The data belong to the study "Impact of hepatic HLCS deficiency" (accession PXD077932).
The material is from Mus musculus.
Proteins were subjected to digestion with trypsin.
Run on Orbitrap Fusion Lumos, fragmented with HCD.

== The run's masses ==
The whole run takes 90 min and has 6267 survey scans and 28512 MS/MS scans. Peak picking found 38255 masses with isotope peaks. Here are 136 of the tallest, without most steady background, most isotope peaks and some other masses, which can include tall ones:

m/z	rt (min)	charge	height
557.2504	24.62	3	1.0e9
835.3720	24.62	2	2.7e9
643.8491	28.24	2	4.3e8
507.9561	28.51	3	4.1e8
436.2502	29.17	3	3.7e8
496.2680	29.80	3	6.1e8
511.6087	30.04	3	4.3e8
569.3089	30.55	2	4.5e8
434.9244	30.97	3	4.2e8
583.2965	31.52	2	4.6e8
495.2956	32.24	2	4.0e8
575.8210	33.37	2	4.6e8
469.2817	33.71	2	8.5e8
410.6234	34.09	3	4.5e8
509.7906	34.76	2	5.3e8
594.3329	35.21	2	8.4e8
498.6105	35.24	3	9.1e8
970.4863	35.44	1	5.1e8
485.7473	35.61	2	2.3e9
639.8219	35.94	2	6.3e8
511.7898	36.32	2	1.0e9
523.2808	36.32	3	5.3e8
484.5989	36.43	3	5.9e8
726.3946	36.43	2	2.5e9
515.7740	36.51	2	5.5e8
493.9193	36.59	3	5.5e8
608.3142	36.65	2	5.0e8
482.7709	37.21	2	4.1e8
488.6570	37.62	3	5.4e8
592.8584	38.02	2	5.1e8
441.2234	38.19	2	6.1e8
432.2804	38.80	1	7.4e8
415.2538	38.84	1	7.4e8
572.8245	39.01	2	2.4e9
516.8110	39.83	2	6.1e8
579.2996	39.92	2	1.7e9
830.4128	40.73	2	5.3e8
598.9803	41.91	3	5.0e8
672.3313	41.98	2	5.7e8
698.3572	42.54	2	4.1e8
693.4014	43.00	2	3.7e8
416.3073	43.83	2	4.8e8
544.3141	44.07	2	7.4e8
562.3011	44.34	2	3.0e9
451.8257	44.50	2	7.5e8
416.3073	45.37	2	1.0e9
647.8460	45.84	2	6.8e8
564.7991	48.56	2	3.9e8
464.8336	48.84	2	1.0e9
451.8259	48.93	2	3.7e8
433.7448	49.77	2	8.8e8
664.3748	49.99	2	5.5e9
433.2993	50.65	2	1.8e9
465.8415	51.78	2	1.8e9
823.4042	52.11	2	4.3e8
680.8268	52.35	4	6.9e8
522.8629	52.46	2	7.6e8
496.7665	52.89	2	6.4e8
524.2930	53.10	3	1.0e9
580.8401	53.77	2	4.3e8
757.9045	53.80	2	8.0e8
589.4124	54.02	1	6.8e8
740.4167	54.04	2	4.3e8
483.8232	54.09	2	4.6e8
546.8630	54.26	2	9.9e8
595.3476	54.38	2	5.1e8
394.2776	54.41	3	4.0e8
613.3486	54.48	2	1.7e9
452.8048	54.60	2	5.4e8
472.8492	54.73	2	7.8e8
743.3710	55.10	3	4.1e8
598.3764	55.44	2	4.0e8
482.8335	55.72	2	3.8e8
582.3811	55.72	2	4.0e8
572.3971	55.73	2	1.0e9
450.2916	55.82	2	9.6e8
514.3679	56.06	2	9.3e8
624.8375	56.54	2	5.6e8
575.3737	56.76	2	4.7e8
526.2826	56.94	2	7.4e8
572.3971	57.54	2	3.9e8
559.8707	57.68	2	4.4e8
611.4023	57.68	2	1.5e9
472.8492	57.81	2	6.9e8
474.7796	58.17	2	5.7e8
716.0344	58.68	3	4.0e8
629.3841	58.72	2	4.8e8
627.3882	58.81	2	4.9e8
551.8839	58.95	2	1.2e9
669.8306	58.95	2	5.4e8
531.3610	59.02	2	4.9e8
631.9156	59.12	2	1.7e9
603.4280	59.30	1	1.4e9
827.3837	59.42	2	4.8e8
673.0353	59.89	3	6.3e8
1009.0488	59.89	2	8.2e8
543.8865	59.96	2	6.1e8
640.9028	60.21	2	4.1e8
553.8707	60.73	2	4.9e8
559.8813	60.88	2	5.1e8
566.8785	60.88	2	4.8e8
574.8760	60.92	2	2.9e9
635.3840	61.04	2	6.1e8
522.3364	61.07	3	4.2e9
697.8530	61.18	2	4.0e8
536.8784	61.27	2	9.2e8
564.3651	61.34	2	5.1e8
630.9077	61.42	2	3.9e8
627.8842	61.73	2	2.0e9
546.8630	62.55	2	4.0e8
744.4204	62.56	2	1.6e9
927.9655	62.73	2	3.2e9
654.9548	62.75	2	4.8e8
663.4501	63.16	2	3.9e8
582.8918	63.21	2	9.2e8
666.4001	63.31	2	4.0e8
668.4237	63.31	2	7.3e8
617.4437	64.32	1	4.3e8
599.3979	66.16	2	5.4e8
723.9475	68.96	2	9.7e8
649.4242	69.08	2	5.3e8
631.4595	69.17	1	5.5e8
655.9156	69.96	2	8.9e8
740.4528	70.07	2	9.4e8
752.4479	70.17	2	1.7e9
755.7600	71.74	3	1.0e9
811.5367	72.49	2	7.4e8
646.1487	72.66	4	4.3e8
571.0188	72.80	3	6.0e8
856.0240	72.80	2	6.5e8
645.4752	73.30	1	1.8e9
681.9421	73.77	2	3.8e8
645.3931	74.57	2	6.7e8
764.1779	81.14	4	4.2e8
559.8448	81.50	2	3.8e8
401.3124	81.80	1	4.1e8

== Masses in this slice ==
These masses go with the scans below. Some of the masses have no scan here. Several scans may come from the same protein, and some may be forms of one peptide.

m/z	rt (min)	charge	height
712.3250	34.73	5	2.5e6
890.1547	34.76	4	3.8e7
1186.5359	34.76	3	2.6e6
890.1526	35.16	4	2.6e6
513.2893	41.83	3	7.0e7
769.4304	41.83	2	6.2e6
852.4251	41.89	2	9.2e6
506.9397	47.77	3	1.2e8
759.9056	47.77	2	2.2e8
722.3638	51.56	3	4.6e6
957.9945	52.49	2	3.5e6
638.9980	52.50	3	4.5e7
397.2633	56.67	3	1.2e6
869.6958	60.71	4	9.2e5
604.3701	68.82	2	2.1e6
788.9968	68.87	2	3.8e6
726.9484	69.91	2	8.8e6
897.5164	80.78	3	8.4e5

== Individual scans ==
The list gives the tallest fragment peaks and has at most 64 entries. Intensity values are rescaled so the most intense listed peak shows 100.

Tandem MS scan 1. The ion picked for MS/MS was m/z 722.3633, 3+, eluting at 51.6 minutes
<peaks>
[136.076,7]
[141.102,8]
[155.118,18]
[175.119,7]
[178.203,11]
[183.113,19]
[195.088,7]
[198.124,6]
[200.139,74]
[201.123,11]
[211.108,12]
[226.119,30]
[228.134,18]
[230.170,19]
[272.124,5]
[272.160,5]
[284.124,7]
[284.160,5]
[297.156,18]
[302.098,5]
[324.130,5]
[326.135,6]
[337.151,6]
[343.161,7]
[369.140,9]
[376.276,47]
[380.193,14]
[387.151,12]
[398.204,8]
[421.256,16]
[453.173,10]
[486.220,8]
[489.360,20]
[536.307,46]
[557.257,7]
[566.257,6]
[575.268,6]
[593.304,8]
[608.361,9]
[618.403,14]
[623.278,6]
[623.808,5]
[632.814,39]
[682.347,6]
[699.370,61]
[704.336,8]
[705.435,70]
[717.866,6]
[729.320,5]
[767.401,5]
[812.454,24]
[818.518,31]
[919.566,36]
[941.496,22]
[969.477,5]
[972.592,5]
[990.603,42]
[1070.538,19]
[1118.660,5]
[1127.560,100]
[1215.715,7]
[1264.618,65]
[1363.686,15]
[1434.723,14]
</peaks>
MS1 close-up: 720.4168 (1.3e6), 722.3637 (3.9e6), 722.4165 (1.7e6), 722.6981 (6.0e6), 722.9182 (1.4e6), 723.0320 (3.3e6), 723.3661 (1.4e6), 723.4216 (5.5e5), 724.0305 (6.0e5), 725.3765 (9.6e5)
Suggested sequence: NLDSTTVAVHGEEIYC(cam)K(tmt)
Estimated confidence: confident, 99%
Protein: Cysteine and glycine-rich protein 1 (Csrp1, P97315)
Ion assignments: 1127.560 -> y7, 200.139 -> a2, 1264.618 -> y8, 699.370 -> y3, 376.276 -> y1, 536.307 -> y2, 632.814 -> y8(2+), 812.454 -> y4, 941.496 -> y5, 183.113 -> internal TV-H2O, 1070.538 -> y6, 230.170 -> intact tag, 228.134 -> b2, 1363.686 -> y9, 1434.723 -> y10, 211.108 -> b2-NH3, 201.123 -> internal TV, 453.173 -> internal HGEE, 195.088 -> internal HG, 343.161 -> b3, 136.076 -> immonium Y, 682.347 -> y9(2+), 326.135 -> b3-NH3, 717.866 -> y10(2+), 623.808 -> y8-H2O(2+), 969.477 -> y15(2+), 272.160 -> internal TVA, 324.130 -> internal HGE, 767.401 -> y11(2+)

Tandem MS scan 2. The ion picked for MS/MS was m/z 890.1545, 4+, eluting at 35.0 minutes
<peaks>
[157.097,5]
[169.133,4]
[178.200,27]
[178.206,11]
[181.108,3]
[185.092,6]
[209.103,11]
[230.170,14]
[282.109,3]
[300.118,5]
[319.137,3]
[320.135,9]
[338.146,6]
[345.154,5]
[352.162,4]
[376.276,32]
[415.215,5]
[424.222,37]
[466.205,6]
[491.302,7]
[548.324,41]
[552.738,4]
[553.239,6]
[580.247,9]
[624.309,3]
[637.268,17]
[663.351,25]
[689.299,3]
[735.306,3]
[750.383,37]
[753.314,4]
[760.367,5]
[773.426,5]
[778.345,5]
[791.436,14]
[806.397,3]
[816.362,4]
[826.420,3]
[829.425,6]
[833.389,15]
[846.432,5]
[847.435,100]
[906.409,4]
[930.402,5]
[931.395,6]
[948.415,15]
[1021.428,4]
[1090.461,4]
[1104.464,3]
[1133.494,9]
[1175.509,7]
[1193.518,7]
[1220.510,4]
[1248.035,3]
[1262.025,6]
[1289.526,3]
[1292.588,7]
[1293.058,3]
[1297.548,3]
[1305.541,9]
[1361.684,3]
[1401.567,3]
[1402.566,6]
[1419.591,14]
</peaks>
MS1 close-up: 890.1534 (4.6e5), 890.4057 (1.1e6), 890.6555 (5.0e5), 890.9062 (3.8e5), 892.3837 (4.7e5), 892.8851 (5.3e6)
Suggested sequence: HAEQNGPVDGQGDNPGSQAAEHGADTAVPSDGDK(tmt)
Estimated confidence: confident, 99%
Protein: Heat shock 70 kDa protein 4 (Hspa4, Q61316)
Ion assignments: 847.435 -> y6, 548.324 -> y3, 424.222 -> y6(2+), 750.383 -> y5, 376.276 -> y1, 663.351 -> y4, 637.268 -> b6, 833.389 -> b8, 948.415 -> b9, 1419.591 -> b14, 230.170 -> intact tag, 209.103 -> b2, 580.247 -> b5, 320.135 -> b3-H2O, 1133.494 -> b11, 1305.541 -> b13, 491.302 -> y2, 829.425 -> y6-H2O, 466.205 -> b4, 185.092 -> internal PS, 1262.025 -> b26-H2O(2+), 1402.566 -> b14-NH3, 338.146 -> b3, 931.395 -> b9-NH3, 300.118 -> internal PSD, 930.402 -> b19(2+), 157.097 -> internal PS-CO, 415.215 -> y6-H2O(2+), 1090.461 -> b22-NH3(2+), 816.362 -> b8-NH3, 1021.428 -> b21-H2O(2+), 1220.510 -> b25(2+), 1297.548 -> b27-H2O(2+), 319.137 -> b6(2+), 1361.684 -> y12, 1401.567 -> b14-H2O, 282.109 -> internal PSD-H2O, 181.108 -> a2

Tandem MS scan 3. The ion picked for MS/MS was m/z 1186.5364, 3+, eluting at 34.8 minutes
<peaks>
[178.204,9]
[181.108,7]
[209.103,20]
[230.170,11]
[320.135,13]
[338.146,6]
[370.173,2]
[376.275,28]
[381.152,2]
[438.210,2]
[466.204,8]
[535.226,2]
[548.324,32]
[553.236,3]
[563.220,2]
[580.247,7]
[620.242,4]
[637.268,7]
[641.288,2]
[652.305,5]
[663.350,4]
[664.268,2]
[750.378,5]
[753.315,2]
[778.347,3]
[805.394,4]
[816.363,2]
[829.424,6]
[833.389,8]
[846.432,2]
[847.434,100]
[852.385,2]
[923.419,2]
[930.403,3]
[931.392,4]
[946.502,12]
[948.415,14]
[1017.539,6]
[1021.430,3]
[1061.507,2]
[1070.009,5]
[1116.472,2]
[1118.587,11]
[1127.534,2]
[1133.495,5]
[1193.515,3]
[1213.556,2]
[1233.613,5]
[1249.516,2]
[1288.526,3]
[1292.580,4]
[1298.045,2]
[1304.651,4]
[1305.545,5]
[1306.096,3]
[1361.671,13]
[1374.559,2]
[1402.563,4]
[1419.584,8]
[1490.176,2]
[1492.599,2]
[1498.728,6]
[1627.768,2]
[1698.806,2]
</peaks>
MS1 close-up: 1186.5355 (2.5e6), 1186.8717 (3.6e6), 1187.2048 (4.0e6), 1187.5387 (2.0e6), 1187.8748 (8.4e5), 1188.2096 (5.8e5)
The same neutral mass as scan 2, in a different charge state and at about the same time. Recurring here: scan 2's b14, b19(2+), y1, y3, y4, y5, y6 and y12.
Suggested sequence: HAEQNGPVDGQGDNPGSQAAEHGADTAVPSDGDK(tmt)
Estimated confidence: confident, 99%
Protein: Heat shock 70 kDa protein 4 (Hspa4, Q61316)
Ion assignments: 847.434 -> y6, 548.324 -> y3, 376.275 -> y1, 209.103 -> b2, 948.415 -> b9, 320.135 -> b3-H2O, 1361.671 -> y12, 946.502 -> y7, 1118.587 -> y9, 230.170 -> intact tag, 1419.584 -> b14, 833.389 -> b8, 466.204 -> b4, 580.247 -> b5, 637.268 -> b6, 181.108 -> a2, 1017.539 -> y8, 1498.728 -> y13, 829.424 -> y6-H2O, 338.146 -> b3, 1070.009 -> y20(2+), 1133.495 -> b11, 1305.545 -> b13, 750.378 -> y5, 1233.613 -> y10, 931.392 -> b9-NH3, 663.350 -> y4, 805.394 -> a8, 1402.563 -> b14-NH3, 620.242 -> b6-NH3, 1304.651 -> y11, 1288.526 -> b13-NH3, 1021.430 -> b21-H2O(2+), 930.403 -> b19(2+), 1116.472 -> b11-NH3, 438.210 -> a4, 1298.045 -> b27-NH3(2+), 816.363 -> b8-NH3, 1627.768 -> y14, 381.152 -> internal HGAD, 370.173 -> internal PGSQ, 563.220 -> b5-NH3, 1698.806 -> y15

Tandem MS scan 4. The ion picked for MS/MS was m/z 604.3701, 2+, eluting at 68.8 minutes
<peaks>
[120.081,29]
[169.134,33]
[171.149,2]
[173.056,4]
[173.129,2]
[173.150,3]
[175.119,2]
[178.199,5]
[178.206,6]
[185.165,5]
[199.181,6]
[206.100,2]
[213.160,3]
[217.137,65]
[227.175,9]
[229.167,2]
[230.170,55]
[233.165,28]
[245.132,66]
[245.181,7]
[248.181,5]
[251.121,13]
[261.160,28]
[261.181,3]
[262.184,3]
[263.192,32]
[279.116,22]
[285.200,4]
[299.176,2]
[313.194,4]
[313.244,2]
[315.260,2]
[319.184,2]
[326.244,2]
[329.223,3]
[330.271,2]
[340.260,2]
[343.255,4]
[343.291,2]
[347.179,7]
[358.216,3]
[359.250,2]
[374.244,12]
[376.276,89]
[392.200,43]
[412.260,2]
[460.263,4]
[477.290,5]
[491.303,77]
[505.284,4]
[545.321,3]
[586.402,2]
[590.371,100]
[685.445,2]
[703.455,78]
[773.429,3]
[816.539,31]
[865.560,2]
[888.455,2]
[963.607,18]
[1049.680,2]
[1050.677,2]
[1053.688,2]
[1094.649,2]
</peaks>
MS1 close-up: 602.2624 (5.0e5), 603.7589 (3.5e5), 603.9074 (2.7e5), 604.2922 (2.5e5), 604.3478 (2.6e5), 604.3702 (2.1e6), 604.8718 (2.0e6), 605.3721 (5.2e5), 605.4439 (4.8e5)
Suggested sequence: IMFLLVDK(tmt)
Estimated confidence: confident, 99%
Protein: Na(+)/H(+) exchange regulatory cofactor NHE-RF3 (Pdzk1, Q9JIL4)
Ion assignments: 590.371 -> y3, 376.276 -> y1, 703.455 -> y4, 491.303 -> y2, 245.132 -> b2, 217.137 -> a2, 230.170 -> intact tag, 392.200 -> b3, 816.539 -> y5, 120.081 -> immonium F, 233.165 -> internal FL-CO, 261.160 -> internal FL, 279.116 -> internal MF, 963.607 -> y6, 251.121 -> internal MF-CO, 374.244 -> internal FLL, 227.175 -> internal LL, 199.181 -> internal LL-CO, 477.290 -> a4, 185.165 -> internal LV-CO, 505.284 -> b4, 213.160 -> internal LV, 326.244 -> internal LLV, 1094.649 -> y7, 685.445 -> y4-H2O, 359.250 -> y1-NH3

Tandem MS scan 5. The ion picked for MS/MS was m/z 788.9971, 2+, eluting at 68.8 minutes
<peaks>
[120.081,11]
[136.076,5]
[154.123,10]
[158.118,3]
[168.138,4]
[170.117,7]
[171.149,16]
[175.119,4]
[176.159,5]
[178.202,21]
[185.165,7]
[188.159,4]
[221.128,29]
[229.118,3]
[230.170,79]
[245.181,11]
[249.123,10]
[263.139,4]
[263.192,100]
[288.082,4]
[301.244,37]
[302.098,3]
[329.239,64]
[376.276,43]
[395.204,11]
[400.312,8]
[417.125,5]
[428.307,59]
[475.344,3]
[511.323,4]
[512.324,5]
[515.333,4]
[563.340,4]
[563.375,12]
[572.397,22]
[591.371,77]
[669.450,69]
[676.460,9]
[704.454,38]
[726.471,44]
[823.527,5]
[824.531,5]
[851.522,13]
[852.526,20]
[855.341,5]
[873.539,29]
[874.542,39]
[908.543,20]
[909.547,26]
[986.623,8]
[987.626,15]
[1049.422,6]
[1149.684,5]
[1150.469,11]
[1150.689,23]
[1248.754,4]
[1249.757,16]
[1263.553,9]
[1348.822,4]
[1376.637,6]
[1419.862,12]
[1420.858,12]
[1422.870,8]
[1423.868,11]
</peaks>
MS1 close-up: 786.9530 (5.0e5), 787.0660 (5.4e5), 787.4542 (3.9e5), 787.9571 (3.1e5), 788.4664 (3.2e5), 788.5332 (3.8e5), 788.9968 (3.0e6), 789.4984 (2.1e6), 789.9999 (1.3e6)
Suggested sequence: (tmt)-VVYIFGPPVK(tmt)
Estimated confidence: confident, 99%
Protein: GMP synthase [glutamine-hydrolyzing] (Gmps, Q3THK7)
Ion assignments: 230.170 -> intact tag, 591.371 -> b3, 669.450 -> y4, 329.239 -> b1, 428.307 -> b2, 726.471 -> y5, 376.276 -> y1, 704.454 -> b4, 301.244 -> a1, 873.539 -> y6, 572.397 -> y3, 908.543 -> b6, 851.522 -> b5, 563.375 -> a3, 120.081 -> immonium F, 676.460 -> a4, 986.623 -> y7, 400.312 -> a2, 136.076 -> immonium Y, 824.531 -> a5 isotope, 823.527 -> a5, 1149.684 -> y8, 263.139 -> internal VY, 1248.754 -> y9, 475.344 -> y2

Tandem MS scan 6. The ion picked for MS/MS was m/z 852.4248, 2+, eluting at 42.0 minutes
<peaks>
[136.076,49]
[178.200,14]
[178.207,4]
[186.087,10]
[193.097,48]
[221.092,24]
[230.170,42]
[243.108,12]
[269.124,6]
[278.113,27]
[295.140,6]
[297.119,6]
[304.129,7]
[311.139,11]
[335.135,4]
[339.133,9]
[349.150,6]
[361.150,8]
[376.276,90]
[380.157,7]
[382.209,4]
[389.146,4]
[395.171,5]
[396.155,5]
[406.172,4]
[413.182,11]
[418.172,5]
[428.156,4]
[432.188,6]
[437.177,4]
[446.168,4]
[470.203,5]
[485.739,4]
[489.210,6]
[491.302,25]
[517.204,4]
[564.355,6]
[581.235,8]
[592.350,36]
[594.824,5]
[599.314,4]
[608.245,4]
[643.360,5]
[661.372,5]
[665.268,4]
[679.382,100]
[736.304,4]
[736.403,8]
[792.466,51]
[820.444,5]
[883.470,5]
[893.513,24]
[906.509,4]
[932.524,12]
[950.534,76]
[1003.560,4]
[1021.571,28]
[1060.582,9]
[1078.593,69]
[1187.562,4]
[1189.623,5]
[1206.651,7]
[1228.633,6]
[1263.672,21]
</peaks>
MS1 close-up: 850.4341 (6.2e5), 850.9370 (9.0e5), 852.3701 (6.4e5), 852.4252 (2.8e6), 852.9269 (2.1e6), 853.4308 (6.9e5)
Suggested sequence: GYGYGQGAGTLSTDK(tmt)
Estimated confidence: confident, 99%
Protein: Cysteine and glycine-rich protein 1 (Csrp1, P97315)
Ion assignments: 679.382 -> y4, 376.276 -> y1, 950.534 -> y7, 1078.593 -> y9, 792.466 -> y5, 136.076 -> immonium Y, 193.097 -> a2, 230.170 -> intact tag, 592.350 -> y3, 1021.571 -> y8, 278.113 -> b3, 491.302 -> y2, 893.513 -> y6, 221.092 -> b2, 1263.672 -> y11, 932.524 -> y7-H2O, 243.108 -> internal GQG, 186.087 -> internal GQ, 1060.582 -> y9-H2O, 1206.651 -> y10, 349.150 -> internal YGQ, 1189.623 -> y10-NH3, 594.824 -> y10-H2O(2+), 661.372 -> y4-H2O, 1003.560 -> y8-H2O, 736.304 -> b8-H2O, 608.245 -> b6-H2O, 665.268 -> b7-H2O, 406.172 -> internal GYGQ

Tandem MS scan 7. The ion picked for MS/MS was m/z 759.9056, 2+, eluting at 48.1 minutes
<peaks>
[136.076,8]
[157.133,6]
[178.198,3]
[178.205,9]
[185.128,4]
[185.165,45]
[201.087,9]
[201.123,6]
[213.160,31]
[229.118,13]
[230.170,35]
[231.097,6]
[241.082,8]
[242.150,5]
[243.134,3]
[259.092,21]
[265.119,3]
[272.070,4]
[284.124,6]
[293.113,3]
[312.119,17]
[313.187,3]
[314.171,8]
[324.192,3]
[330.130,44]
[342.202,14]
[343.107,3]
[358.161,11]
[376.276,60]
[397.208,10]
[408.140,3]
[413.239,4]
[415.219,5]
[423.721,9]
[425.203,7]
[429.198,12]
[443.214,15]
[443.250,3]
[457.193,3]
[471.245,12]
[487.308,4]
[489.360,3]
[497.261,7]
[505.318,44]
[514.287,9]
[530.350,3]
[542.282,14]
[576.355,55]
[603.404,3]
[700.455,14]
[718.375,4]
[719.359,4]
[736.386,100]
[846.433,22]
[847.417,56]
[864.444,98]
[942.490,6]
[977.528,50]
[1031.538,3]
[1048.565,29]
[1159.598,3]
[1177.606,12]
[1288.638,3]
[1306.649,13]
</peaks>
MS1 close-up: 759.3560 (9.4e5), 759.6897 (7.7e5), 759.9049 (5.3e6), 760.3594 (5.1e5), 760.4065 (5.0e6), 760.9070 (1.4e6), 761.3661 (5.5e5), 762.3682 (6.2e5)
Suggested sequence: LVEEAIQC(cam)AEK(tmt)
Estimated confidence: confident, 99%
Protein: Enoyl-CoA hydratase, mitochondrial (Echs1, Q8BH95)
Ion assignments: 736.386 -> y4, 864.444 -> y5, 376.276 -> y1, 847.417 -> y5-NH3, 576.355 -> y3, 977.528 -> y6, 185.165 -> a2, 505.318 -> y2, 330.130 -> internal EEA, 230.170 -> intact tag, 213.160 -> b2, 1048.565 -> y7, 846.433 -> y5-H2O, 259.092 -> internal EE, 312.119 -> internal EEA-H2O, 443.214 -> internal EEAI, 542.282 -> b5, 342.202 -> b3, 229.118 -> internal VE, 1306.649 -> y9, 471.245 -> b4, 1177.606 -> y8, 429.198 -> internal VEEA, 358.161 -> internal VEE, 423.721 -> y5-H2O(2+), 201.087 -> internal EA, 514.287 -> a5, 241.082 -> internal EE-H2O, 314.171 -> internal EAI, 201.123 -> internal VE-CO, 231.097 -> internal EE-CO, 157.133 -> internal AI-CO, 242.150 -> internal IQ, 185.128 -> internal AI, 718.375 -> y4-H2O, 487.308 -> y2-H2O, 719.359 -> y4-NH3, 1031.538 -> y7-NH3, 313.187 -> internal AIQ, 443.250 -> a4, 1288.638 -> y9-H2O, 1159.598 -> y8-H2O, 324.192 -> b3-H2O

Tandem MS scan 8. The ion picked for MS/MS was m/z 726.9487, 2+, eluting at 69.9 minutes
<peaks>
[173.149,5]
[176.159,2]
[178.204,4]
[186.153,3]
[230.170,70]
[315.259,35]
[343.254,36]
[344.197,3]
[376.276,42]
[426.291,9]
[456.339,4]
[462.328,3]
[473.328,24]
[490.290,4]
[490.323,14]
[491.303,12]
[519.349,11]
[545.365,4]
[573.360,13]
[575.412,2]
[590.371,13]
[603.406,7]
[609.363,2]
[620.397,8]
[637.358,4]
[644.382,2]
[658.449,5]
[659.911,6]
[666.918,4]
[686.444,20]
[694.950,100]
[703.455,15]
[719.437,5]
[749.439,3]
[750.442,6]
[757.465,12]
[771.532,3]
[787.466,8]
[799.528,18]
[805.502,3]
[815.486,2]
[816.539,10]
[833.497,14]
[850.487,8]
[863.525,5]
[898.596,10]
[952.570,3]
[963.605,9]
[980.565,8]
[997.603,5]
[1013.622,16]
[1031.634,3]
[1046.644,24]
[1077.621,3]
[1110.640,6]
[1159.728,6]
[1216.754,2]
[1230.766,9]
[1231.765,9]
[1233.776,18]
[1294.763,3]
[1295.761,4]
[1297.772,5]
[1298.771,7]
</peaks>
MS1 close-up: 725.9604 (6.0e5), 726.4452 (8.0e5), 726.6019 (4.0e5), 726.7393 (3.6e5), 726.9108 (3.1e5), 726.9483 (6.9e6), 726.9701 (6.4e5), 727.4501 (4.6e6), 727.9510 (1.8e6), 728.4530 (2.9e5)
Compared with scan 4, the neutral mass is about 245.16 Da heavier. The peaks in common include scan 4's y1, y2, y3, y4, y5 and y6. Moved by the same mass: that scan's b2 to 490.290, b3 to 637.358, b4 to 750.442.
Suggested sequence: (tmt)-IM(ox)FLLVDK(tmt)
Estimated confidence: confident, 99%
Protein: Na(+)/H(+) exchange regulatory cofactor NHE-RF3 (Pdzk1, Q9JIL4)
Ion assignments: 694.950 -> precursor-CH4SO(2+), 230.170 -> intact tag, 376.276 -> y1, 343.254 -> b1, 315.259 -> a1, 1046.644 -> y7-CH4SO, 686.444 -> b4-CH4SO, 799.528 -> b5-CH4SO, 1013.622 -> b7-CH4SO, 703.455 -> y4, 590.371 -> y3, 573.360 -> b3-CH4SO, 491.303 -> y2, 816.539 -> y5, 898.596 -> b6-CH4SO, 426.291 -> b2-CH4SO, 963.605 -> y6, 1110.640 -> y7, 750.442 -> b4, 863.525 -> b5, 490.290 -> b2, 637.358 -> b3, 1077.621 -> b7, 609.363 -> a3

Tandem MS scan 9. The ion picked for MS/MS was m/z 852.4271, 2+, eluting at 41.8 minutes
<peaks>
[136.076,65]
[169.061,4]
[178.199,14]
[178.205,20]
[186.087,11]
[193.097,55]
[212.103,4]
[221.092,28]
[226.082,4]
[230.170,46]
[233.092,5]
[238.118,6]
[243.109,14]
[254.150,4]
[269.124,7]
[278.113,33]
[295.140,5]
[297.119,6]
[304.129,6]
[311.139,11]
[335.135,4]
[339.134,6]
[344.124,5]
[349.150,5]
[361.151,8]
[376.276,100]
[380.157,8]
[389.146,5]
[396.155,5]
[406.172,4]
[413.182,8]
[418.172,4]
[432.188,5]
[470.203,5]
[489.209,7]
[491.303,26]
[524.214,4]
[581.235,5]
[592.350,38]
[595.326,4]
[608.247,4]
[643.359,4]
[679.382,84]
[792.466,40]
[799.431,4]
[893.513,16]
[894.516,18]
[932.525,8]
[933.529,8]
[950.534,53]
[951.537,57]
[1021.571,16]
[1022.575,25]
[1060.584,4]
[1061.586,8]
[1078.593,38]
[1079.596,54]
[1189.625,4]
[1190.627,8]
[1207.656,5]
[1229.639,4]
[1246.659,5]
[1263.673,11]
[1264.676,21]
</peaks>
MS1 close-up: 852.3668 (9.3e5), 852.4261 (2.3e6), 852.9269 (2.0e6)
Same precursor as scan 6 and at about the same time. Recurring here: that scan's y3, y4, y5, y6, y7, y8, y9 and y11.
Suggested sequence: GYGYGQGAGTLSTDK(tmt)
Estimated confidence: confident, 99%
Protein: Cysteine and glycine-rich protein 1 (Csrp1, P97315)
Ion assignments: 376.276 -> y1, 679.382 -> y4, 136.076 -> immonium Y, 951.537 -> y7 isotope, 193.097 -> a2, 950.534 -> y7, 230.170 -> intact tag, 792.466 -> y5, 592.350 -> y3, 1078.593 -> y9, 278.113 -> b3, 221.092 -> b2, 491.303 -> y2, 893.513 -> y6, 1021.571 -> y8, 243.109 -> internal GQG, 186.087 -> internal GQ, 1263.673 -> y11, 933.529 -> y7-H2O isotope, 932.525 -> y7-H2O, 349.150 -> internal YGQ, 1060.584 -> y9-H2O, 406.172 -> internal GYGQ, 608.247 -> b6-H2O, 1189.625 -> y10-NH3

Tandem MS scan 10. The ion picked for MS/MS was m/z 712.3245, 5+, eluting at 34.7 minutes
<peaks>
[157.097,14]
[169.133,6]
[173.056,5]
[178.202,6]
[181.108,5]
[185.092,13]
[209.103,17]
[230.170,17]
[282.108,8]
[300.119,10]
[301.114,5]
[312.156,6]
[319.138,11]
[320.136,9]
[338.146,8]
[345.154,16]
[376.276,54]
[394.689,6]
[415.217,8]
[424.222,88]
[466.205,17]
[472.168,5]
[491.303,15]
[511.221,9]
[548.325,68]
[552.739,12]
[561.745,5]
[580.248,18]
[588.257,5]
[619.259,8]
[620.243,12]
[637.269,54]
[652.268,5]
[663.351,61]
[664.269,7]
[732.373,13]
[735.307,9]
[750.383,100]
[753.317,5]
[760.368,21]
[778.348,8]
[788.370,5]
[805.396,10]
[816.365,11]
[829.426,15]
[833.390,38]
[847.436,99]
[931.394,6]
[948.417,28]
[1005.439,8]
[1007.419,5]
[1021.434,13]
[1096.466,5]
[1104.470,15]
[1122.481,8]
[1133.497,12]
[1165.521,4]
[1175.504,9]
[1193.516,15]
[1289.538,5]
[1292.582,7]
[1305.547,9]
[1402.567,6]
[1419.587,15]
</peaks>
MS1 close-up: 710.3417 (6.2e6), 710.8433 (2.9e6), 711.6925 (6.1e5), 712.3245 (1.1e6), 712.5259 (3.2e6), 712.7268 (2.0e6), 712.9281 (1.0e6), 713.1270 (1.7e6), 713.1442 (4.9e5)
The same neutral mass as scan 3, in a different charge state and at about the same time. The peaks in common include that scan's b11, b13, b14, y1, y3, y4, y5 and y6.
Suggested sequence: HAEQNGPVDGQGDNPGSQAAEHGADTAVPSDGDK(tmt)
Estimated confidence: confident, 99%
Protein: Heat shock 70 kDa protein 4 (Hspa4, Q61316)
Ion assignments: 750.383 -> y5, 847.436 -> y6, 424.222 -> y6(2+), 548.325 -> y3, 663.351 -> y4, 376.276 -> y1, 637.269 -> b6, 833.390 -> b8, 948.417 -> b9, 580.248 -> b5, 209.103 -> b2, 466.205 -> b4, 230.170 -> intact tag, 491.303 -> y2, 829.426 -> y6-H2O, 1419.587 -> b14, 157.097 -> internal PS-CO, 732.373 -> y5-H2O, 185.092 -> internal PS, 1021.434 -> b21-H2O(2+), 1133.497 -> b11, 620.243 -> b6-NH3, 816.365 -> b8-NH3, 319.138 -> b6(2+), 805.396 -> a8, 300.119 -> internal PSD, 320.136 -> b3-H2O, 1305.547 -> b13, 1005.439 -> b10, 415.217 -> y6-H2O(2+), 338.146 -> b3, 619.259 -> b6-H2O, 282.108 -> internal PSD-H2O, 1402.567 -> b14-NH3, 931.394 -> b9-NH3, 312.156 -> internal PVD, 173.056 -> internal DG, 472.168 -> internal PSDGD, 301.114 -> internal DGQ, 181.108 -> a2

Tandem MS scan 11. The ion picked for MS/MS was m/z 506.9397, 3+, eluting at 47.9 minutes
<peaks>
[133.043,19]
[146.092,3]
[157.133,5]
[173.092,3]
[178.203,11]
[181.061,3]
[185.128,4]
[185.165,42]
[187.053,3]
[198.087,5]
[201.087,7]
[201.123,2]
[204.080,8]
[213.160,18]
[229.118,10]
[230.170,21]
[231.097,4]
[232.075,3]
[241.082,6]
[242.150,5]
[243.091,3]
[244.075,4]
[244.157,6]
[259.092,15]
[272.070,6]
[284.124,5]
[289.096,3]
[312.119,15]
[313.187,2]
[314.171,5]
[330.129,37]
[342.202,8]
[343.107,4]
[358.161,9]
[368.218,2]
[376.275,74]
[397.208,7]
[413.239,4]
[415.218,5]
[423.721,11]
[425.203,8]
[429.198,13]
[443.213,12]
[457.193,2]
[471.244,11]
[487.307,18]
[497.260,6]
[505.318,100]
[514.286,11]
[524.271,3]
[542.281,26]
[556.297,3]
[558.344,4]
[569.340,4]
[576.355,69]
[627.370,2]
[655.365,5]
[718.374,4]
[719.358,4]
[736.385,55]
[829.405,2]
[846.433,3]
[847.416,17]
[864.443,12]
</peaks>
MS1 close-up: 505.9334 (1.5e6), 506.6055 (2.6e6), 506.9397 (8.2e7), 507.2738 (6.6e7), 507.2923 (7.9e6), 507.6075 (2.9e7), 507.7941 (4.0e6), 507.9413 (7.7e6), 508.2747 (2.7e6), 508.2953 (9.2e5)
The same neutral mass as scan 7, in a different charge state and at about the same time. Shared peaks include scan 7's b3, b4, b5, y1, y2, y3, y4 and y5.
Suggested sequence: LVEEAIQC(cam)AEK(tmt)
Estimated confidence: confident, 99%
Protein: Enoyl-CoA hydratase, mitochondrial (Echs1, Q8BH95)
Ion assignments: 505.318 -> y2, 376.275 -> y1, 576.355 -> y3, 736.385 -> y4, 185.165 -> a2, 330.129 -> internal EEA, 542.281 -> b5, 230.170 -> intact tag, 133.043 -> immonium C(cam), 487.307 -> y2-H2O, 213.160 -> b2, 847.416 -> y5-NH3, 259.092 -> internal EE, 312.119 -> internal EEA-H2O, 429.198 -> internal VEEA, 443.213 -> internal EEAI, 864.443 -> y5, 423.721 -> y5-H2O(2+), 514.286 -> a5, 471.244 -> b4, 229.118 -> internal VE, 358.161 -> internal VEE, 204.080 -> internal C(cam)A-CO, 342.202 -> b3, 201.087 -> internal EA, 241.082 -> internal EE-H2O, 244.157 -> y2-H2O(2+), 314.171 -> internal EAI, 655.365 -> b6, 157.133 -> internal AI-CO, 242.150 -> internal IQ, 185.128 -> internal AI, 558.344 -> y3-H2O, 719.358 -> y4-NH3, 718.374 -> y4-H2O, 231.097 -> internal EE-CO, 524.271 -> b5-H2O, 289.096 -> internal QC(cam), 846.433 -> y5-H2O, 232.075 -> internal C(cam)A, 173.092 -> internal EA-CO, 201.123 -> internal VE-CO, 313.187 -> internal AIQ, 627.370 -> a6

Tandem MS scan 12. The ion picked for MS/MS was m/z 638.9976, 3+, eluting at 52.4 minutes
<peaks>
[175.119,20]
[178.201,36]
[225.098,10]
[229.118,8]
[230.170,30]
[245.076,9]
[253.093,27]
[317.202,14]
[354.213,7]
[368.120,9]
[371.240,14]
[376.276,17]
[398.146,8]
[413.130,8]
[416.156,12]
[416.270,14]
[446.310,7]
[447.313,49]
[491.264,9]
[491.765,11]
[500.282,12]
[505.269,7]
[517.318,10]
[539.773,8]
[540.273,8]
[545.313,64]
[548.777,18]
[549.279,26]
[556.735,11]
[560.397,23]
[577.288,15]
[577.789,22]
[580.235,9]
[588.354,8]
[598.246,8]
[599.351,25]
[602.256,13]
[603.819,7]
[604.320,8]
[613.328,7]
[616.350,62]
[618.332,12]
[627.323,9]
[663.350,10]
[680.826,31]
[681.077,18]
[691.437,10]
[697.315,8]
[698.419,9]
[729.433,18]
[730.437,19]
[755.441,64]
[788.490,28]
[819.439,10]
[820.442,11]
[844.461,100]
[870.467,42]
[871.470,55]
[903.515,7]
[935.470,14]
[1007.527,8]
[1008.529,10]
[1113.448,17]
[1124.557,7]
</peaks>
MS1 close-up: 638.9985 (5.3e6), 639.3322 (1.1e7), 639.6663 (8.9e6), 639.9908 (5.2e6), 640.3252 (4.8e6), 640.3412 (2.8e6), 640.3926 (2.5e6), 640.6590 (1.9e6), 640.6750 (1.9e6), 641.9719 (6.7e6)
Suggested sequence: (tmt)-SVEALDHDGVVEM(ox)IR
Estimated confidence: confident, 99%
Protein: Na(+)/H(+) exchange regulatory cofactor NHE-RF3 (Pdzk1, Q9JIL4)
Ion assignments: 844.461 -> b6, 755.441 -> y7-CH4SO, 545.313 -> b3, 616.350 -> b4, 870.467 -> y8-CH4SO, 230.170 -> intact tag, 599.351 -> y5-CH4SO, 175.119 -> y1, 729.433 -> b5, 548.777 -> b8(2+), 577.288 -> b9(2+), 416.270 -> b2, 317.202 -> b1, 371.240 -> y3-CH4SO, 500.282 -> y4-CH4SO, 491.765 -> b7(2+) isotope, 517.318 -> a3, 663.350 -> y5, 1008.529 -> y9-CH4SO isotope, 819.439 -> y7, 491.264 -> b7(2+), 368.120 -> internal DHD, 698.419 -> y6-CH4SO, 1007.527 -> y9-CH4SO, 588.354 -> a4, 540.273 -> b8-H2O(2+) isotope, 539.773 -> b8-H2O(2+)

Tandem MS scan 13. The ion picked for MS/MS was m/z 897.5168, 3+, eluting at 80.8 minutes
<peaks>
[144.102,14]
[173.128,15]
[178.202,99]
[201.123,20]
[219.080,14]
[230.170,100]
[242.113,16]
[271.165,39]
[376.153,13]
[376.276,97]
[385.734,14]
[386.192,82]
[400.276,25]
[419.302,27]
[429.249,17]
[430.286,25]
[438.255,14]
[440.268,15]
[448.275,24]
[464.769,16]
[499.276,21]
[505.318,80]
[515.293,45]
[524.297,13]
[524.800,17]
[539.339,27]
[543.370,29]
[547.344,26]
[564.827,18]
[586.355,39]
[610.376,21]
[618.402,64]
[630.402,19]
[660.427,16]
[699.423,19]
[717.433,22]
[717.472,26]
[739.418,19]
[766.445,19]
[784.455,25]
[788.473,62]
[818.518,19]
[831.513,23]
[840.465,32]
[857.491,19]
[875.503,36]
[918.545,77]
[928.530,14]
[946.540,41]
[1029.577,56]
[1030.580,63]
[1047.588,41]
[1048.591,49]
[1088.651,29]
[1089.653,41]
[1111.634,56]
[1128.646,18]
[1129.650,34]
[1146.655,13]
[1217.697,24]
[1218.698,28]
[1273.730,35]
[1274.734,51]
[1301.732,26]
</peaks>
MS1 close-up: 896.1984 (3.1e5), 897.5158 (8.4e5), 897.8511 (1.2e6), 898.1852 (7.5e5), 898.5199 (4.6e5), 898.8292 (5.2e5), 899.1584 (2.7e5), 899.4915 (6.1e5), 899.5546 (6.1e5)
Suggested sequence: (tmt)-SLLSSASATVATVGQGISNVIEK(tmt)
Estimated confidence: confident, 99%
Protein: Protein FAM114A2 (Fam114a2, Q8VE88)
Ion assignments: 230.170 -> intact tag, 376.276 -> y1, 505.318 -> y2, 918.545 -> y6, 618.402 -> y3, 1030.580 -> b9-H2O isotope, 788.473 -> b6, 1029.577 -> b9-H2O, 1274.734 -> y10 isotope, 1048.591 -> b9 isotope, 1047.588 -> b9, 946.540 -> b8, 875.503 -> b7, 1273.730 -> y10, 1088.651 -> y8, 543.370 -> b3, 1218.698 -> b11 isotope, 717.472 -> y4, 430.286 -> b2, 1217.697 -> b11, 831.513 -> y5, 717.433 -> b5, 201.123 -> internal LS, 630.402 -> b4, 857.491 -> b7-H2O, 699.423 -> b5-H2O, 1128.646 -> b10-H2O, 173.128 -> internal LS-CO, 928.530 -> b8-H2O, 1146.655 -> b10

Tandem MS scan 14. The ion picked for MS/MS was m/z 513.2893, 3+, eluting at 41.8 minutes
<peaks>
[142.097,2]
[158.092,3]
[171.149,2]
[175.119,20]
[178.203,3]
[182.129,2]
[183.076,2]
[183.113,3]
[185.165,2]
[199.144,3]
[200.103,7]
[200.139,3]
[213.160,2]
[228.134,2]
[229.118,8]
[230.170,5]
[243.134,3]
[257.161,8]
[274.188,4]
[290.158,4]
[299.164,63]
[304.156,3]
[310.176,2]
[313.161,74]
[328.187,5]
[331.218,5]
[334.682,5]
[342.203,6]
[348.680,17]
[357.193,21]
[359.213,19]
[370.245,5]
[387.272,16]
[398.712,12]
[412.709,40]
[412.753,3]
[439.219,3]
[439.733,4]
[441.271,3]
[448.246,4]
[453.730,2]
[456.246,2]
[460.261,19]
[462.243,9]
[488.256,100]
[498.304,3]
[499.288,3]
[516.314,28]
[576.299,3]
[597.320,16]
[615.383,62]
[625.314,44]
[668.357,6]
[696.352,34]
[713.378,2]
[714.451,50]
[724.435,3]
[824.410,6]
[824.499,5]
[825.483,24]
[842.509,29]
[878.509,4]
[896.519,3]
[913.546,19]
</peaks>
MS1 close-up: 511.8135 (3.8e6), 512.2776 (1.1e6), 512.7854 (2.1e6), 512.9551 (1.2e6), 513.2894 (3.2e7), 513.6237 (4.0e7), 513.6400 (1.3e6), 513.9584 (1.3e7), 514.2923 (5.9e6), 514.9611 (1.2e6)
Suggested sequence: (tmt)-EEHAQVVELVR
Estimated confidence: confident, 99%
Protein: Na(+)/H(+) exchange regulatory cofactor NHE-RF3 (Pdzk1, Q9JIL4)
Ion assignments: 488.256 -> b2, 313.161 -> b3(2+), 615.383 -> y5, 714.451 -> y6, 625.314 -> b3, 412.709 -> b5(2+), 696.352 -> b4, 842.509 -> y7, 516.314 -> y4, 825.483 -> y7-NH3, 175.119 -> y1, 913.546 -> y8, 359.213 -> b1, 460.261 -> a2, 348.680 -> b4(2+), 387.272 -> y3, 597.320 -> a3, 462.243 -> b6(2+), 257.161 -> y2-NH3, 229.118 -> internal VE, 200.103 -> internal AQ, 342.203 -> internal VEL, 668.357 -> a4, 824.410 -> b5, 331.218 -> a1, 370.245 -> y3-NH3, 328.187 -> internal VVE, 824.499 -> y7-H2O, 230.170 -> intact tag, 274.188 -> y2, 158.092 -> y1-NH3, 304.156 -> b3-H2O(2+), 498.304 -> y4-H2O, 441.271 -> internal VVEL, 576.299 -> b8(2+), 412.753 -> y7-H2O(2+), 200.139 -> internal QV-CO, 896.519 -> y8-NH3, 499.288 -> y4-NH3, 199.144 -> internal VV, 243.134 -> internal EL, 185.165 -> internal LV-CO, 310.176 -> internal VVE-H2O, 171.149 -> internal VV-CO, 453.730 -> b6-NH3(2+), 213.160 -> internal LV, 228.134 -> internal QV, 456.246 -> internal QVVE

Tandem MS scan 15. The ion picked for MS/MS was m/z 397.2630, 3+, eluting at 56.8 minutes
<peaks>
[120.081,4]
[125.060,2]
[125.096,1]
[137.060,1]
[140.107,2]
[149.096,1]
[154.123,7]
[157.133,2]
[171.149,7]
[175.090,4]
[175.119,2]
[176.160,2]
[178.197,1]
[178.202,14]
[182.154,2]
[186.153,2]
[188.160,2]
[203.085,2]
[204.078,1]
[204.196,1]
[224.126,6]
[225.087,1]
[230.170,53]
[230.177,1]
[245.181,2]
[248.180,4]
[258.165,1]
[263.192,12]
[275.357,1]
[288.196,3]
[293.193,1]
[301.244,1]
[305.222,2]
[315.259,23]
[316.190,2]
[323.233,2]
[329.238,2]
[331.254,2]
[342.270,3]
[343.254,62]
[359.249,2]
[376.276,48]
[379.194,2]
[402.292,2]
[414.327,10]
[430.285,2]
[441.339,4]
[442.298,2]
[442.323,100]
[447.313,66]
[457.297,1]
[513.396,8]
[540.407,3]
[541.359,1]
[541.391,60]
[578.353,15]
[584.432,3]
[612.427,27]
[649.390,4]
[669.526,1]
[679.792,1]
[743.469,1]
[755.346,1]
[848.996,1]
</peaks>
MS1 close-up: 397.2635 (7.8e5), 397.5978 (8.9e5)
Suggested sequence: (tmt)-IVVAMAK(tmt)
Estimated confidence: confident, 99%
Protein: Enoyl-CoA hydratase, mitochondrial (Echs1, Q8BH95)
Ion assignments: 442.323 -> b2, 447.313 -> y2, 343.254 -> b1, 541.391 -> b3, 230.170 -> intact tag, 376.276 -> y1, 612.427 -> b4, 315.259 -> a1, 578.353 -> y3, 414.327 -> a2, 513.396 -> a3, 649.390 -> y4, 175.090 -> internal AM-CO, 584.432 -> a4, 359.249 -> y1-NH3, 430.285 -> y2-NH3, 203.085 -> internal AM, 743.469 -> b5

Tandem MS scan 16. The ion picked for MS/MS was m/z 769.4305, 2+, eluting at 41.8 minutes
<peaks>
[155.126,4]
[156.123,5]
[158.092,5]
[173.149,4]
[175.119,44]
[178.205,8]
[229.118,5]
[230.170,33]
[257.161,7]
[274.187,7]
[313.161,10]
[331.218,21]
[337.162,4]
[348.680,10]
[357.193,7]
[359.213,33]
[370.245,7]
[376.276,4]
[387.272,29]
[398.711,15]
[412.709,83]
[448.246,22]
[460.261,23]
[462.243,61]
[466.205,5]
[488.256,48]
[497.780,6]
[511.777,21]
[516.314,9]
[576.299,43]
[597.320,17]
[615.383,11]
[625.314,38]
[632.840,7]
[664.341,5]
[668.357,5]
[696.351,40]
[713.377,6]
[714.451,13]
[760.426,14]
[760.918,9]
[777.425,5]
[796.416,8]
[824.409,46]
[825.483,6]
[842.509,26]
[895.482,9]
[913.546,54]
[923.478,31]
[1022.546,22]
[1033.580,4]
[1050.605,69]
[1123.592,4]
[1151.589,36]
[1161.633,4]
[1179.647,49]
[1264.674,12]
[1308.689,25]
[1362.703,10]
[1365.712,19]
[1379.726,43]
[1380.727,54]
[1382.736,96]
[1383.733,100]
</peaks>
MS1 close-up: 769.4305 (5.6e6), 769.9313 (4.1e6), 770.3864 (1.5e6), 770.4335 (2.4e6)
The same neutral mass as scan 14, in a different charge state and at about the same time. Shared peaks include scan 14's y1, y2, y3, y4, y5, y6, y7 and y8.
Suggested sequence: (tmt)-EEHAQVVELVR
Estimated confidence: confident, 99%
Protein: Na(+)/H(+) exchange regulatory cofactor NHE-RF3 (Pdzk1, Q9JIL4)
Ion assignments: 412.709 -> b5(2+), 1050.605 -> y9, 462.243 -> b6(2+), 913.546 -> y8, 1179.647 -> y10, 488.256 -> b2, 824.409 -> b5, 175.119 -> y1, 576.299 -> b8(2+), 696.351 -> b4, 625.314 -> b3, 1151.589 -> b8, 359.213 -> b1, 230.170 -> intact tag, 923.478 -> b6, 387.272 -> y3, 842.509 -> y7, 460.261 -> a2, 1022.546 -> b7, 331.218 -> a1, 511.777 -> b7(2+), 597.320 -> a3, 760.426 -> precursor-H2O(2+), 714.451 -> y6, 1264.674 -> b9, 615.383 -> y5, 760.918 -> precursor-NH3(2+), 516.314 -> y4, 895.482 -> a6, 796.416 -> a5, 257.161 -> y2-NH3, 370.245 -> y3-NH3, 274.187 -> y2, 632.840 -> b9(2+), 825.483 -> y7-NH3, 668.357 -> a4, 158.092 -> y1-NH3, 229.118 -> internal VE, 466.205 -> internal EHAQ, 1161.633 -> y10-H2O, 1123.592 -> a8, 1033.580 -> y9-NH3, 337.162 -> internal HAQ

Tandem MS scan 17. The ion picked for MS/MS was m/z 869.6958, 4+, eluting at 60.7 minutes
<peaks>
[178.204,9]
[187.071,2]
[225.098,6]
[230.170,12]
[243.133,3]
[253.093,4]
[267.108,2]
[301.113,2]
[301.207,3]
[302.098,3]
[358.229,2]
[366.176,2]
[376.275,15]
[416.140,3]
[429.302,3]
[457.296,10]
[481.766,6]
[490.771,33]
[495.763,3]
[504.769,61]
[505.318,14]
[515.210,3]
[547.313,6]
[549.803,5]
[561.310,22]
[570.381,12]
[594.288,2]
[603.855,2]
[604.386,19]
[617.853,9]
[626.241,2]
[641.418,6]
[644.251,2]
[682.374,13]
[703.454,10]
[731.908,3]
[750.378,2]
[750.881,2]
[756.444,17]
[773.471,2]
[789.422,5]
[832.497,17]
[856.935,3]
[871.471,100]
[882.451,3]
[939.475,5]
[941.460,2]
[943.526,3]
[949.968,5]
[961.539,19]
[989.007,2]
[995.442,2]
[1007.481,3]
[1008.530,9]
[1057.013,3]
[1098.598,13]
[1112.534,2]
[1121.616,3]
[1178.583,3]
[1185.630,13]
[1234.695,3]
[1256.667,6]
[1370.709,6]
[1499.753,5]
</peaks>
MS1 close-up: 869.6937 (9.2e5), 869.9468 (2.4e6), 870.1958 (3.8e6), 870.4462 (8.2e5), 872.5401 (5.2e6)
Suggested sequence: (tmt)-AGVLADDHLIEVN(deam)GENVENASHEEVVEK(tmt)
Estimated confidence: confident, 99%
Protein: Na(+)/H(+) exchange regulatory cofactor NHE-RF3 (Pdzk1, Q9JIL4)
Ion assignments: 871.471 -> b7, 504.769 -> b8(2+), 561.310 -> b9(2+), 604.386 -> y3, 961.539 -> y6, 756.444 -> b6, 832.497 -> y5, 376.275 -> y1, 505.318 -> y2, 1098.598 -> y7, 1185.630 -> y8, 682.374 -> b11(2+), 570.381 -> b4, 230.170 -> intact tag, 703.454 -> y4, 457.296 -> b3, 617.853 -> b10(2+), 1008.530 -> b8, 641.418 -> b5, 1370.709 -> y10, 1256.667 -> y9, 225.098 -> internal SH, 949.968 -> y15(2+), 1499.753 -> y11, 939.475 -> b16(2+), 549.803 -> y7(2+), 789.422 -> b13(2+), 253.093 -> internal DH, 243.133 -> internal IE, 301.207 -> b1, 302.098 -> internal ADD, 429.302 -> a3, 1007.481 -> y16(2+), 882.451 -> b15(2+), 1057.013 -> y17(2+), 943.526 -> y6-H2O, 1234.695 -> b10, 731.908 -> b12(2+), 495.763 -> b8-H2O(2+), 1121.616 -> b9, 856.935 -> y13(2+), 416.140 -> internal N(deam)GEN, 750.881 -> y11(2+) isotope, 750.378 -> y11(2+), 366.176 -> internal DHL, 187.071 -> internal AD, 941.460 -> y15-NH3(2+), 1112.534 -> y18-H2O(2+), 358.229 -> b2, 989.007 -> b17(2+), 301.113 -> internal GEN, 267.108 -> internal HE

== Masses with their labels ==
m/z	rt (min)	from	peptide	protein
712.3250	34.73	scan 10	HAEQNGPVDGQGDNPGSQAAEHGADTAVPSDGDK(tmt)	Hspa4
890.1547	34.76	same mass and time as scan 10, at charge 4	HAEQNGPVDGQGDNPGSQAAEHGADTAVPSDGDK(tmt)	Hspa4
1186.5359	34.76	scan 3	HAEQNGPVDGQGDNPGSQAAEHGADTAVPSDGDK(tmt)	Hspa4
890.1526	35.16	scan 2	HAEQNGPVDGQGDNPGSQAAEHGADTAVPSDGDK(tmt)	Hspa4
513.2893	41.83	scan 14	(tmt)-EEHAQVVELVR	Pdzk1
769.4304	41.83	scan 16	(tmt)-EEHAQVVELVR	Pdzk1
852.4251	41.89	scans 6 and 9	GYGYGQGAGTLSTDK(tmt)	Csrp1
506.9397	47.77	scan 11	LVEEAIQC(cam)AEK(tmt)	Echs1
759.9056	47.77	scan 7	LVEEAIQC(cam)AEK(tmt)	Echs1
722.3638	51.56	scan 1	NLDSTTVAVHGEEIYC(cam)K(tmt)	Csrp1
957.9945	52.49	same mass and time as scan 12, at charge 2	(tmt)-SVEALDHDGVVEM(ox)IR	Pdzk1
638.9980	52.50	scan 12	(tmt)-SVEALDHDGVVEM(ox)IR	Pdzk1
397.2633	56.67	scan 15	(tmt)-IVVAMAK(tmt)	Echs1
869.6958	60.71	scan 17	(tmt)-AGVLADDHLIEVN(deam)GENVENASHEEVVEK(tmt)	Pdzk1
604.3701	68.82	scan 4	IMFLLVDK(tmt)	Pdzk1
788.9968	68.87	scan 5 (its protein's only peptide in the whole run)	(tmt)-VVYIFGPPVK(tmt)	Gmps (rests on one peptide)
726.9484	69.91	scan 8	(tmt)-IM(ox)FLLVDK(tmt)	Pdzk1
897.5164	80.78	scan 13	(tmt)-SLLSSASATVATVGQGISNVIEK(tmt)	Fam114a2

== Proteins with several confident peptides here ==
- Scans 1, 6 and 9: 2 peptides of Cysteine and glycine-rich protein 1 (Csrp1, P97315). These scans cover residues 43-59 and 70-84 of its 193 residues.
- Scans 4, 8, 12, 14, 16 and 17: 4 peptides of Na(+)/H(+) exchange regulatory cofactor NHE-RF3 (Pdzk1, Q9JIL4). These scans cover residues 66-76, 172-199, 207-214 and 295-309 of its 519 residues.
- Scans 7, 11 and 15: 2 peptides of Enoyl-CoA hydratase, mitochondrial (Echs1, Q8BH95). These scans cover residues 218-228 and 235-241 of its 290 residues.